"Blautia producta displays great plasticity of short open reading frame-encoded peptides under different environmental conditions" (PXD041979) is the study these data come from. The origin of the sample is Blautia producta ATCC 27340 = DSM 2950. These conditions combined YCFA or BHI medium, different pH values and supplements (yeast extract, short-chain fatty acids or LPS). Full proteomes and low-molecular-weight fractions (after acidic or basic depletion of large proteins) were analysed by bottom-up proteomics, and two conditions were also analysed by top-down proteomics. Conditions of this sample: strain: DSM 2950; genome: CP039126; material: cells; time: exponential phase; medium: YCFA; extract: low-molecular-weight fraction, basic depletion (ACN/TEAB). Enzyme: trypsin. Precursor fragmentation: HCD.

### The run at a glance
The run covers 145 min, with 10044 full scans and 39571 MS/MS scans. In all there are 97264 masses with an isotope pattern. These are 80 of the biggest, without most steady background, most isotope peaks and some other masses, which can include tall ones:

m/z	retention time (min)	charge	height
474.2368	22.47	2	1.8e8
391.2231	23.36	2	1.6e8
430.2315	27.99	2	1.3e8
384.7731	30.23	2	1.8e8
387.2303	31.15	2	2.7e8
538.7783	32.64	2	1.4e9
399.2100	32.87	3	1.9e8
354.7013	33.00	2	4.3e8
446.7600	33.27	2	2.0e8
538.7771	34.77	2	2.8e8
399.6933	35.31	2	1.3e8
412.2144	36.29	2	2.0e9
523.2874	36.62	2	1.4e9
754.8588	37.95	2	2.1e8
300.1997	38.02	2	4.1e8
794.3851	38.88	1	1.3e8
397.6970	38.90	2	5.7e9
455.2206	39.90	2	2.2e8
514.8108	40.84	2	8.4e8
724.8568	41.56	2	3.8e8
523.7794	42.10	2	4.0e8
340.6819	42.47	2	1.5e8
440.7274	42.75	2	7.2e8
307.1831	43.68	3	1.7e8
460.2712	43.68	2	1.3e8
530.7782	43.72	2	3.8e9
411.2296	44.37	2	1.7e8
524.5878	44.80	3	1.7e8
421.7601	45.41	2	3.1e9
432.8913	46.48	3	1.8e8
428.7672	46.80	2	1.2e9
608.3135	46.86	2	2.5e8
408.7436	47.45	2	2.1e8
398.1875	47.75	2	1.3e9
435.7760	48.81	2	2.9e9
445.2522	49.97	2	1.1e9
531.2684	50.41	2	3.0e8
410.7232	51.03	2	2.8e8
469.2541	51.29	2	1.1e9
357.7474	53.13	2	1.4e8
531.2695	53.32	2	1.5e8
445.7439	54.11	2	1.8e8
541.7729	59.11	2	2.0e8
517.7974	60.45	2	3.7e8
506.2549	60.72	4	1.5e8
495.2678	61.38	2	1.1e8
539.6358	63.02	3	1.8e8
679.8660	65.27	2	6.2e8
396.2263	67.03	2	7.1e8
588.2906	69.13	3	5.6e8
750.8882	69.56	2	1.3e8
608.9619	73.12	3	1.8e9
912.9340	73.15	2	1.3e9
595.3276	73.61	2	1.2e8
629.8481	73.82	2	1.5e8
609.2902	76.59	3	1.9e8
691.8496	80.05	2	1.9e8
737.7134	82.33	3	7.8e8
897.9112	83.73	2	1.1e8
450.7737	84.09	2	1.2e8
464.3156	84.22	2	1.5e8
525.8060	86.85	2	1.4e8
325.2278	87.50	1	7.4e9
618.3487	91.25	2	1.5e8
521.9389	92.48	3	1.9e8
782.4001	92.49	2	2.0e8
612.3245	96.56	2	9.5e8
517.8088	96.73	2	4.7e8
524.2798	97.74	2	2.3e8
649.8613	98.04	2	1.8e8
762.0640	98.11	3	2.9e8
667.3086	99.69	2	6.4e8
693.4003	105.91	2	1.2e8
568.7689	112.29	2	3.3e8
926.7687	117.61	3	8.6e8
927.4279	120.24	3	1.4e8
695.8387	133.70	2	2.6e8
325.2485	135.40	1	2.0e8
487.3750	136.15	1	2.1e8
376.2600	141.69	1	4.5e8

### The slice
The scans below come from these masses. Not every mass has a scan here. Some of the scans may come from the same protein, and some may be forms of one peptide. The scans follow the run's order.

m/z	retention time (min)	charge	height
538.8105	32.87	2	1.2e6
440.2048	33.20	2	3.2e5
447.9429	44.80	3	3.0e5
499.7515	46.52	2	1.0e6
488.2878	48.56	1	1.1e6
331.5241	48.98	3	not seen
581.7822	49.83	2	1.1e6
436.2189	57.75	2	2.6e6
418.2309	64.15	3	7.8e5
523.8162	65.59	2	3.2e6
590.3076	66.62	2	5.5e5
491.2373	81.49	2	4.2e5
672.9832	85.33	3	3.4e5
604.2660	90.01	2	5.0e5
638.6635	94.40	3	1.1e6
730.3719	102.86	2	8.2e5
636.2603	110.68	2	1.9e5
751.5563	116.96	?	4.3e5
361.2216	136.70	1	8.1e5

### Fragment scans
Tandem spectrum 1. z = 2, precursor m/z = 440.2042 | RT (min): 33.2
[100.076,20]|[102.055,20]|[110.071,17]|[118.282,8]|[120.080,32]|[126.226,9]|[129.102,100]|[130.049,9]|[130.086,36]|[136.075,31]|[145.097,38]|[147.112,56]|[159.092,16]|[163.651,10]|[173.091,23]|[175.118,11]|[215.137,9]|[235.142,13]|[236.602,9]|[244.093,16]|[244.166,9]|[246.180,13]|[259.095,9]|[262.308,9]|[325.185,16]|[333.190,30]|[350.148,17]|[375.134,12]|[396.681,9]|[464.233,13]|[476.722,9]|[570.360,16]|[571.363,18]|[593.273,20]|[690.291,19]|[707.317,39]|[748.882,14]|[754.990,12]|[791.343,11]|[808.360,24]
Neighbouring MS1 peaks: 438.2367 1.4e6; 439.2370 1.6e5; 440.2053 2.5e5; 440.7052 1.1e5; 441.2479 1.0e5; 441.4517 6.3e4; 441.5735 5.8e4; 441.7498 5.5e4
Peptide candidates:
- ATNEMWK [0.99]
Matched peaks: 147.112 [y1] | 333.190 [y2] | 464.233 [y3] | 593.273 [y4] | 707.317 [y5] | 808.360 [y6] | 173.091 [b2] | 129.102 [y1-H2O] | 130.086 [y1-NH3] | 690.291 [y5-NH3] | 791.343 [y6-NH3] | 145.097 [a2] | 244.093 [int(NE)] | 375.134 [int(NEM)] | 102.055 [imm. E] | 159.092 [imm. W]

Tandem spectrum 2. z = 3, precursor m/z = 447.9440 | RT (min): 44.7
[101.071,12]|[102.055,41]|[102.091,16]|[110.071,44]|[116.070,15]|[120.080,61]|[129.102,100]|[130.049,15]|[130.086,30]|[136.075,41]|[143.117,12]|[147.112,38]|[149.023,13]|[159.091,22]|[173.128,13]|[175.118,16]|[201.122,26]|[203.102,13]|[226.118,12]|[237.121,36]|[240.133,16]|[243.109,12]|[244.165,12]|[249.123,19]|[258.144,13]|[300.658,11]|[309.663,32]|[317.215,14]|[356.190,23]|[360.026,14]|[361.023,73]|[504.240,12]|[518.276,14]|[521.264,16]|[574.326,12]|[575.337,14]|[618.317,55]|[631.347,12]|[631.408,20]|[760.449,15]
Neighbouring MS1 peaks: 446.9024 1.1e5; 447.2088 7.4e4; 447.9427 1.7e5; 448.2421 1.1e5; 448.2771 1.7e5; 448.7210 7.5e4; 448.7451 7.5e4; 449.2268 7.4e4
Peptide candidates: no confident match

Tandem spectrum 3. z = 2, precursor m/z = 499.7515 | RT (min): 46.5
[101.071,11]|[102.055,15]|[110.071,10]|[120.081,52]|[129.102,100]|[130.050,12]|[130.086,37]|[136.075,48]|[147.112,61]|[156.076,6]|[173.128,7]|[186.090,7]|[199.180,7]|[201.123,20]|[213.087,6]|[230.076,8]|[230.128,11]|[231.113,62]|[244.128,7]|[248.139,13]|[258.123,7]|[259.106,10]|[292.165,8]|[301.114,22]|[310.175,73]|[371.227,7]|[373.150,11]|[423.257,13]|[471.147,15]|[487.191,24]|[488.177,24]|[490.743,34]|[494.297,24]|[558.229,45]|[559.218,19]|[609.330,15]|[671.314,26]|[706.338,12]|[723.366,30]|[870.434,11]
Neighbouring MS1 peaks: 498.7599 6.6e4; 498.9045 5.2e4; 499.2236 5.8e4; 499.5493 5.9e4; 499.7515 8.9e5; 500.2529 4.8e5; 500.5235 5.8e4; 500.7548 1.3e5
Peptide candidates:
- QFNDAIYK [0.99]
Matched peaks: 147.112 [y1] | 310.175 [y2] | 423.257 [y3] | 494.297 [y4] | 723.366 [y6] | 870.434 [y7] | 129.102 [y1-H2O] | 130.086 [y1-NH3] | 292.165 [y2-H2O] | 706.338 [y6-NH3] | 258.123 [b2-H2O] | 259.106 [b2-NH3] | 373.150 [b3-NH3] | 487.191 [b4-H2O] | 488.177 [b4-NH3] | 558.229 [b5-H2O] | 559.218 [b5-NH3] | 671.314 [b6-H2O] | 101.071 [a1] | 248.139 [a2] | 490.743 [precursor-H2O++] | 230.076 [int(ND)] | 301.114 [int(NDA)] | 120.081 [imm. F] | 136.075 [imm. Y]

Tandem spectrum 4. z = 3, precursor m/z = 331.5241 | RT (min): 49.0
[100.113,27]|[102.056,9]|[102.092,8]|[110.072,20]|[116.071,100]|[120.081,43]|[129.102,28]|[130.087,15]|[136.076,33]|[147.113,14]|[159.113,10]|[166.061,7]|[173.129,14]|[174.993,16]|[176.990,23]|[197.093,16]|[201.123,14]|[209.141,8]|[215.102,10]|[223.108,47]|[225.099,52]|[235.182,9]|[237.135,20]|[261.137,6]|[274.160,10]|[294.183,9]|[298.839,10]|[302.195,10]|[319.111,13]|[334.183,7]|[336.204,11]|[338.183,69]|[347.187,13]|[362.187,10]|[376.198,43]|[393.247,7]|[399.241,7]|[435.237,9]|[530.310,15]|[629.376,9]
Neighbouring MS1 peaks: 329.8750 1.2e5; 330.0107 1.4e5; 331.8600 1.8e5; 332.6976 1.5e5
Peptide candidates:
- LSYVHVFK [0.95]
Matched peaks: 147.113 [y1] | 294.183 [y2] | 393.247 [y3] | 530.310 [y4] | 629.376 [y5] | 201.123 [b2] | 129.102 [y1-H2O] | 130.087 [y1-NH3] | 173.129 [a2] | 336.204 [int(VHV)] | 110.072 [imm. H] | 120.081 [imm. F] | 136.076 [imm. Y]

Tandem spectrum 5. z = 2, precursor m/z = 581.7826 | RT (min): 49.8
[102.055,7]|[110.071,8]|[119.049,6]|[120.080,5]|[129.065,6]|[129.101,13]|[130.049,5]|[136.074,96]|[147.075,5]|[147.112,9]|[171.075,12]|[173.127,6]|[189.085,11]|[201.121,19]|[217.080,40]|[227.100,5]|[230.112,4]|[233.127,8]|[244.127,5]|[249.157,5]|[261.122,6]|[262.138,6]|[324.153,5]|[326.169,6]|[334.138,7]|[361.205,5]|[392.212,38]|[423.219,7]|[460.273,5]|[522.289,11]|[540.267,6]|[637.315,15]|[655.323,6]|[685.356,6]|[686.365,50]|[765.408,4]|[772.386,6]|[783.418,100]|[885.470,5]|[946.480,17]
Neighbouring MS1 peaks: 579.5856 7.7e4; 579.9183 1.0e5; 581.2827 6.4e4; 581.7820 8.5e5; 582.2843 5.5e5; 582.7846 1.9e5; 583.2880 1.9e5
Peptide candidates:
- TDYPPEVVDK [0.99]
Matched peaks: 147.112 [y1] | 262.138 [y2] | 361.205 [y3] | 460.273 [y4] | 686.365 [y6] | 783.418 [y7] | 392.212 [y7++] | 946.480 [y8] | 217.080 [b2] | 129.101 [y1-H2O] | 244.127 [y2-H2O] | 765.408 [y7-H2O] | 189.085 [a2] | 227.100 [int(PE)] | 233.127 [int(YP-CO)] | 261.122 [int(YP)] | 324.153 [int(PPE)] | 326.169 [int(PEV)] | 423.219 [int(PPEV)] | 522.289 [int(PPEVV)] | 637.315 [int(PPEVVD)] | 102.055 [imm. E] | 136.074 [imm. Y]

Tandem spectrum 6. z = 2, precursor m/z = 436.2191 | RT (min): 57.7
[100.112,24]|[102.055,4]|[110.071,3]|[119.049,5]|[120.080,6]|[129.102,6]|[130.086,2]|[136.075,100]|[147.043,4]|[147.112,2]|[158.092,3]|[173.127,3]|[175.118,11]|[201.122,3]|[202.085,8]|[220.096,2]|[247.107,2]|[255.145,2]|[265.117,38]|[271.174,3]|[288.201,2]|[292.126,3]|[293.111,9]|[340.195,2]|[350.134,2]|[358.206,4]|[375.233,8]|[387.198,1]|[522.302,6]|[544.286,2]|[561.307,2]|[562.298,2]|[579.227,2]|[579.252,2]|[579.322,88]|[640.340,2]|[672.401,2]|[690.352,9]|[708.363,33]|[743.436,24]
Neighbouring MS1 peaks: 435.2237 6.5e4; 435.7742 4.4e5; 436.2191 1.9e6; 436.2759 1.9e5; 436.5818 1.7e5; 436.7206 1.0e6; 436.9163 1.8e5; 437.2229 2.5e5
Peptide candidates:
- YEGFSLR [0.99]
Matched peaks: 175.118 [y1] | 288.201 [y2] | 375.233 [y3] | 522.302 [y4] | 579.322 [y5] | 708.363 [y6] | 293.111 [b2] | 350.134 [b3] | 158.092 [y1-NH3] | 271.174 [y2-NH3] | 358.206 [y3-NH3] | 561.307 [y5-H2O] | 562.298 [y5-NH3] | 690.352 [y6-H2O] | 265.117 [a2] | 173.127 [int(SL-CO)] | 201.122 [int(SL)] | 292.126 [int(GFS)] | 102.055 [imm. E] | 120.080 [imm. F] | 136.075 [imm. Y]

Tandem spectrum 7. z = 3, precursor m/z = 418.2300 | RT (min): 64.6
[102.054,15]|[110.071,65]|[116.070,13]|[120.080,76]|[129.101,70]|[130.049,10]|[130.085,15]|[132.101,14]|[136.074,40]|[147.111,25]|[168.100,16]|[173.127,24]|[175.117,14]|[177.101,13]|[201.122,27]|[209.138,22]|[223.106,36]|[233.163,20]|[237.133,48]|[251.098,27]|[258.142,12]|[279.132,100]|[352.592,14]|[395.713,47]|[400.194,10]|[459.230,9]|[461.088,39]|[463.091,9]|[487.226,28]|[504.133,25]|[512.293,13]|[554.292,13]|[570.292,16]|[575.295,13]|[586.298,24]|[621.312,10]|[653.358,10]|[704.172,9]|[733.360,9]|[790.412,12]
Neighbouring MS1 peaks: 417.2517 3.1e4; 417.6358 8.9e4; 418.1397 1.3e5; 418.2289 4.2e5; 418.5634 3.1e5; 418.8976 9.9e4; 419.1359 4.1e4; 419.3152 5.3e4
Compared with scan 4, the neutral mass is about 260.12 Da heavier. The peaks in common include scan 4's b2. Shifted by that mass: that scan's y2 to 554.292 (y4 here), y3 to 653.358 (y5 here), y4 to 790.412 (y6 here).
Peptide candidates:
- LSYVHVFKPY [0.99]
Matched peaks: 279.132 [y2] | 554.292 [y4] | 653.358 [y5] | 790.412 [y6] | 395.713 [y6++] | 570.292 [y9++] | 201.122 [b2] | 173.127 [a2] | 209.138 [int(VH-CO)] | 223.106 [int(SY-CO)] | 237.133 [int(VH)] | 251.098 [int(SY)] | 400.194 [int(YVH)] | 487.226 [int(SYVH)] | 512.293 [int(HVFK)] | 110.071 [imm. H] | 120.080 [imm. F] | 136.074 [imm. Y]

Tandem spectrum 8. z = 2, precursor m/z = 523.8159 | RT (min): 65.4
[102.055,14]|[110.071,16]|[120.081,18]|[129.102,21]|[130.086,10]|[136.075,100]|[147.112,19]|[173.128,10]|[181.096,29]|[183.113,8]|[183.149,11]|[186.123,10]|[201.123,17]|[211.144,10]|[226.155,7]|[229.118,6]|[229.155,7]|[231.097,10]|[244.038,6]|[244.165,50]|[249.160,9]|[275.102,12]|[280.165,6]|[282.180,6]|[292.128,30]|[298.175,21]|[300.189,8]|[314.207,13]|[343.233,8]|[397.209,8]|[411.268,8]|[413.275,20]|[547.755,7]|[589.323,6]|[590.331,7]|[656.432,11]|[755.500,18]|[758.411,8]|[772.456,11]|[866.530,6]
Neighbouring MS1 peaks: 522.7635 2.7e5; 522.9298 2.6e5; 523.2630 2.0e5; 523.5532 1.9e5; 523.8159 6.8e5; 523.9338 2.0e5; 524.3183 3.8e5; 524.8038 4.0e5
Peptide candidates:
- YQVTVLVPK [0.99]
Matched peaks: 147.112 [y1] | 244.165 [y2] | 343.233 [y3] | 656.432 [y6] | 755.500 [y7] | 292.128 [b2] | 129.102 [y1-H2O] | 130.086 [y1-NH3] | 226.155 [y2-H2O] | 866.530 [y8-NH3] | 275.102 [b2-NH3] | 173.128 [int(VT-CO)] | 183.113 [int(VT-H2O)] | 201.123 [int(VT)] | 282.180 [int(VTV-H2O)] | 300.189 [int(VTV)] | 314.207 [int(TVL)] | 413.275 [int(VTVL)] | 136.075 [imm. Y]

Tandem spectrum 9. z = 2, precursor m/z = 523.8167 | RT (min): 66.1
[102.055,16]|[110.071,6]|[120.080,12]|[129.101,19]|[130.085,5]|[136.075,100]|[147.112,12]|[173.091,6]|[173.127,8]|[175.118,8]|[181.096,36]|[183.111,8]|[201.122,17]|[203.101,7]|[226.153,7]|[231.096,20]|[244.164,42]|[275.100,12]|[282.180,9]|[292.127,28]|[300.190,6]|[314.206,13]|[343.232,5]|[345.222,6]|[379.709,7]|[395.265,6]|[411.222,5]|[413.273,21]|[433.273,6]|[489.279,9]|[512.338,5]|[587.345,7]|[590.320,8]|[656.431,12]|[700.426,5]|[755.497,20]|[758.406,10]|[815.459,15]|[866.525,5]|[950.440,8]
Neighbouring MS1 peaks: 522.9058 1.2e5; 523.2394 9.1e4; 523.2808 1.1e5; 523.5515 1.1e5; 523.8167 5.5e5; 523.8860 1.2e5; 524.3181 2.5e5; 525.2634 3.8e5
Same precursor as scan 8. Shared peaks include scan 8's b2, y1, y2, y3, y6 and y7.
Peptide candidates:
- YQVTVLVPK [0.99]
Matched peaks: 147.112 [y1] | 244.164 [y2] | 343.232 [y3] | 656.431 [y6] | 755.497 [y7] | 292.127 [b2] | 129.101 [y1-H2O] | 130.085 [y1-NH3] | 226.153 [y2-H2O] | 866.525 [y8-NH3] | 433.273 [y8-H2O++] | 275.100 [b2-NH3] | 173.127 [int(VT-CO)] | 183.111 [int(VT-H2O)] | 201.122 [int(VT)] | 282.180 [int(VTV-H2O)] | 300.190 [int(VTV)] | 314.206 [int(TVL)] | 413.273 [int(VTVL)] | 136.075 [imm. Y]

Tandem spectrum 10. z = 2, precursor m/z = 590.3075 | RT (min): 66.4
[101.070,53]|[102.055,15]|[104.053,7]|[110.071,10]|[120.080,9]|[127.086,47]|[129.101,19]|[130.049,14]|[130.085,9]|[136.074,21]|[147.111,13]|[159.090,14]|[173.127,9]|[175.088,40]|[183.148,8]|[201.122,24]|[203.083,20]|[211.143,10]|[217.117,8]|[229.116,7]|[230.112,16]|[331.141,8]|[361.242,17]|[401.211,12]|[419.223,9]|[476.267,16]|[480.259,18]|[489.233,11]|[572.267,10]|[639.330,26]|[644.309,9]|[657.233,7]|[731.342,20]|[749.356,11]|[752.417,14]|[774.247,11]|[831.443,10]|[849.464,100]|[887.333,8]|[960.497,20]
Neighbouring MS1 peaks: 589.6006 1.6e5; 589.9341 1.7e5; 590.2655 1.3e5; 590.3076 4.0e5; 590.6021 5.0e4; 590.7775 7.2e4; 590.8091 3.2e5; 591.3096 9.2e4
Peptide candidates:
- AMQPLYDTLK [0.99]
Matched peaks: 147.111 [y1] | 361.242 [y3] | 476.267 [y4] | 639.330 [y5] | 752.417 [y6] | 849.464 [y7] | 203.083 [b2] | 331.141 [b3] | 129.101 [y1-H2O] | 130.085 [y1-NH3] | 960.497 [y8-NH3] | 480.259 [y8-H2O++] | 175.088 [a2] | 183.148 [int(PL-CO)] | 211.143 [int(PL)] | 489.233 [int(PLYD)] | 101.070 [imm. Q] | 104.053 [imm. M] | 136.074 [imm. Y]

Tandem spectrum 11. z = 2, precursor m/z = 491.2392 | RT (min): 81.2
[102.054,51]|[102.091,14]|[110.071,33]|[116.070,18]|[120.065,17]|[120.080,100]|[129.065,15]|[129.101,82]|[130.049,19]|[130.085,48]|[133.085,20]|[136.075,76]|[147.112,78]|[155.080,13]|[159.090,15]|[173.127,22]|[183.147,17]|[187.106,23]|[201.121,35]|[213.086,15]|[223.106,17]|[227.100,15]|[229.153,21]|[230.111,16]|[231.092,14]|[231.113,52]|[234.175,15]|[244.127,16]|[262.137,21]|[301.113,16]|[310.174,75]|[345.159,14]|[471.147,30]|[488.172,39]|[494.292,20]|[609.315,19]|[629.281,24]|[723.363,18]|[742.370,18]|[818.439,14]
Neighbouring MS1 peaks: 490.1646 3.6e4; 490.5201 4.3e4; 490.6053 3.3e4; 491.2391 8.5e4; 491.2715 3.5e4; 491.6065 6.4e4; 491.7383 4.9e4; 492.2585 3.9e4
Relative to scan 3, this peptide measures about 17.02 Da lighter. Shared peaks include scan 3's y1, y2, y4 and y6.
Peptide candidates:
- [Gln->pyro-Glu]-QFNDAIYK [0.99]
Matched peaks: 147.112 [y1] | 310.174 [y2] | 494.292 [y4] | 609.315 [y5] | 723.363 [y6] | 488.172 [b4] | 129.101 [y1-H2O] | 130.085 [y1-NH3] | 471.147 [b4-NH3] | 231.113 [a2] | 301.113 [int(NDA)] | 120.080 [imm. F] | 136.075 [imm. Y]

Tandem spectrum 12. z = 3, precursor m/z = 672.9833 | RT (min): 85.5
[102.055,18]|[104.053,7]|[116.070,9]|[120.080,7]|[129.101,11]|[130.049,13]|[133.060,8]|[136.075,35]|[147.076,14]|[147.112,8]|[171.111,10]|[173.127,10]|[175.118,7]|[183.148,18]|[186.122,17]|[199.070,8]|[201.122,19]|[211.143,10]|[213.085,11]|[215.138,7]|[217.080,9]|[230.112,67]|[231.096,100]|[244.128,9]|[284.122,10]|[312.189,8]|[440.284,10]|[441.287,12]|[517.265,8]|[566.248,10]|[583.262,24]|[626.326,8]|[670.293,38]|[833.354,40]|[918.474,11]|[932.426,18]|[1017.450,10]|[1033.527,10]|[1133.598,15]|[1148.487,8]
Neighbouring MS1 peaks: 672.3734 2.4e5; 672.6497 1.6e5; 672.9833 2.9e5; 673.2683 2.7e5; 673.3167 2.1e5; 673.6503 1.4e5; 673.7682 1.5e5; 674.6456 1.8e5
Peptide candidates:
- MGNPIINQSEVYSGMYGR at M+1 [0.90]
Matched peaks: 175.118 [y1] | 583.262 [y5] | 670.293 [y6] | 833.354 [y7] | 932.426 [y8] | 1148.487 [y10] | 626.326 [b6] | 102.055 [imm. E] | 104.053 [imm. M] | 136.075 [imm. Y]

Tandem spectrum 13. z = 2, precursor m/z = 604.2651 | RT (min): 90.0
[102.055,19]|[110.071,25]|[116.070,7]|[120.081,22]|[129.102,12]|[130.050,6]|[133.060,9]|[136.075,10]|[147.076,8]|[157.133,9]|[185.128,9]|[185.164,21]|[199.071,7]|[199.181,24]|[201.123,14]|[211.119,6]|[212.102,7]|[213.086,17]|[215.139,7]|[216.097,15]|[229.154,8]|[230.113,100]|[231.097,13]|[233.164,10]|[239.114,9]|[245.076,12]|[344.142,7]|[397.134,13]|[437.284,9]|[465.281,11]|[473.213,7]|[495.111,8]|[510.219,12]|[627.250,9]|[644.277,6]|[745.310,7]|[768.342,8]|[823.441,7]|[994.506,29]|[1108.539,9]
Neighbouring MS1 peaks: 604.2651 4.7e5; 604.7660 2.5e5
Peptide candidates: not identified

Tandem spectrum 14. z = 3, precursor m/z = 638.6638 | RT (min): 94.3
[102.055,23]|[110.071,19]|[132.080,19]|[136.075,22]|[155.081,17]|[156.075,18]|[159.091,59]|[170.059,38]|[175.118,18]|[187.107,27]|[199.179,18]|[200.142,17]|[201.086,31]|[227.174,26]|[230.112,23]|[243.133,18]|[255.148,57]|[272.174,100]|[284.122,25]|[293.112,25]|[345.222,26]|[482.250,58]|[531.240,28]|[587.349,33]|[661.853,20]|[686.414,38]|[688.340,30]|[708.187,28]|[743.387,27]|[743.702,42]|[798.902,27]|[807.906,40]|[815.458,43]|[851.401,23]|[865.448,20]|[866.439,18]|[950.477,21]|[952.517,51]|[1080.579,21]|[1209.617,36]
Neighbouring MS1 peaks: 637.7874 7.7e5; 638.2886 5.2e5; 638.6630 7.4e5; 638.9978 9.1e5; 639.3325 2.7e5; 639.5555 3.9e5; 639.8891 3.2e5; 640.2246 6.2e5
Peptide candidates:
- WIEYIEQHEVLEGLR [0.99]
Matched peaks: 175.118 [y1] | 345.222 [y3] | 587.349 [y5] | 686.414 [y6] | 815.458 [y7] | 952.517 [y8] | 1080.579 [y9] | 1209.617 [y10] | 661.853 [y11++] | 743.387 [y12++] | 807.906 [y13++] | 798.902 [y13-H2O++] | 272.174 [a2] | 243.133 [int(IE)] | 293.112 [int(EY)] | 102.055 [imm. E] | 110.071 [imm. H] | 136.075 [imm. Y] | 159.091 [imm. W]

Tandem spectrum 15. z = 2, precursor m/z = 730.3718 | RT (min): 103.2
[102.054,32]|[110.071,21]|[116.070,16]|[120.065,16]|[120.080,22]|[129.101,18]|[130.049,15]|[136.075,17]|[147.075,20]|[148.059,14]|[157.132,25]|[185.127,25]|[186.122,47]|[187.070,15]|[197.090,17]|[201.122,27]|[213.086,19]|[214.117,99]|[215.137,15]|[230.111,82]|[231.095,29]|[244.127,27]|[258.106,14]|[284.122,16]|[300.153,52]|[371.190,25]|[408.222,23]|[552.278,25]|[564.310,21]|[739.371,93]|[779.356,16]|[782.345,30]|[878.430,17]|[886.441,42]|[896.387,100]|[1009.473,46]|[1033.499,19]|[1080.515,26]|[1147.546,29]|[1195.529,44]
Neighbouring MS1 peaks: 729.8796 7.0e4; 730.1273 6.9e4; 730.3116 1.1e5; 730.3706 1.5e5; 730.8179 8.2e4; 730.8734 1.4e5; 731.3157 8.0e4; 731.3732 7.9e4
Peptide candidates:
- VNVNFFPYAFGGK [0.99]
Matched peaks: 408.222 [y4] | 739.371 [y7] | 886.441 [y8] | 1033.499 [y9] | 1147.546 [y10] | 214.117 [b2] | 129.101 [y1-H2O] | 244.127 [y3-NH3] | 197.090 [b2-NH3] | 186.122 [a2] | 120.080 [imm. F] | 136.075 [imm. Y]

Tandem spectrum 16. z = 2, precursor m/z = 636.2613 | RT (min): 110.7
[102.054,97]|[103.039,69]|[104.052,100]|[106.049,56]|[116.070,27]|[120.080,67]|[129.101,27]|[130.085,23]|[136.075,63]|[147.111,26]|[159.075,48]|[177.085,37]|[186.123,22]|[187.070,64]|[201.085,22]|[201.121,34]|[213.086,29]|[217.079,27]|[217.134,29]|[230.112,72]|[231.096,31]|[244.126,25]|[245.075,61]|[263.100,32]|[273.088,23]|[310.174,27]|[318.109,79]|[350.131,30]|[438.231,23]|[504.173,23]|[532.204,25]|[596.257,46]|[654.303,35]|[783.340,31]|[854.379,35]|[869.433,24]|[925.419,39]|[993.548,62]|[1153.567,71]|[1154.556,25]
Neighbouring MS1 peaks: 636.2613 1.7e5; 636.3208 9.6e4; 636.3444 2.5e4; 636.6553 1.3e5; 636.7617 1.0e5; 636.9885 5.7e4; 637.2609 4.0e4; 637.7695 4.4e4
Peptide candidates:
- DAMADLSFDEAS [0.70]
Matched peaks: 106.049 [y1] | 177.085 [y2] | 187.070 [b2] | 318.109 [b3] | 504.173 [b5] | 159.075 [a2] | 350.131 [int(SFD)] | 102.054 [imm. E] | 104.052 [imm. M] | 120.080 [imm. F]

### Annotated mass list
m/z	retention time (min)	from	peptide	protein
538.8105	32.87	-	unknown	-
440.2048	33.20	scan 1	ATNEMWK	Uncharacterized protein (A0ABX6JEL8)
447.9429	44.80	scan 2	unknown	-
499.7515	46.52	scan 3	QFNDAIYK	Phage protein (A0ABX6JAP7)
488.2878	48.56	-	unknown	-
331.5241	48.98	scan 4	LSYVHVFK	DUF2815 family protein (A0ABX6JJ40)
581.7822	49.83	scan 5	TDYPPEVVDK	DUF2815 family protein (A0ABX6JJ40)
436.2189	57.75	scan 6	YEGFSLR	Phage protein (A0ABX6JAP7)
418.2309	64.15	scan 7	LSYVHVFKPY	DUF2815 family protein (A0ABX6JJ40)
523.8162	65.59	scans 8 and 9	YQVTVLVPK	DUF2815 family protein (A0ABX6JJ40)
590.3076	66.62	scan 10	AMQPLYDTLK	Uncharacterized protein (A0ABX6JEL8)
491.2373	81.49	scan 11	[Gln->pyro-Glu]-QFNDAIYK	Phage protein (A0ABX6JAP7)
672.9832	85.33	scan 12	MGNPIINQSEVYSGMYGR at M+1	DUF2815 family protein (A0ABX6JJ40)
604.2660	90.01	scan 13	unknown	-
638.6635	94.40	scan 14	WIEYIEQHEVLEGLR	Uncharacterized protein (A0ABX6JEL8)
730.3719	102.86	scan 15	VNVNFFPYAFGGK	DUF2815 family protein (A0ABX6JJ40)
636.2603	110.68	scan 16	DAMADLSFDEAS (uncertain)	Uncharacterized protein (A0ABX6JEL8), if the peptide is right
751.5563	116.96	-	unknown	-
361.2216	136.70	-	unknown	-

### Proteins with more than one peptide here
- Scans 1, 10 and 14: 3 peptides of Uncharacterized protein (GXM18_18380, A0ABX6JEL8). These scans cover residues 49-55, 57-66 and 77-91 of its 103 residues. Scan 16 may belong here too.
- Scans 3, 6 and 11: 2 peptides of Phage protein (GXM18_17845, A0ABX6JAP7). These scans cover residues 10-16 and 32-39 of its 146 residues.
- Scans 4, 5, 7, 8, 9, 12 and 15: 6 peptides of DUF2815 family protein (GXM18_27330, A0ABX6JJ40). These scans cover residues 14-23, 33-41 and 108-148 of its 231 residues.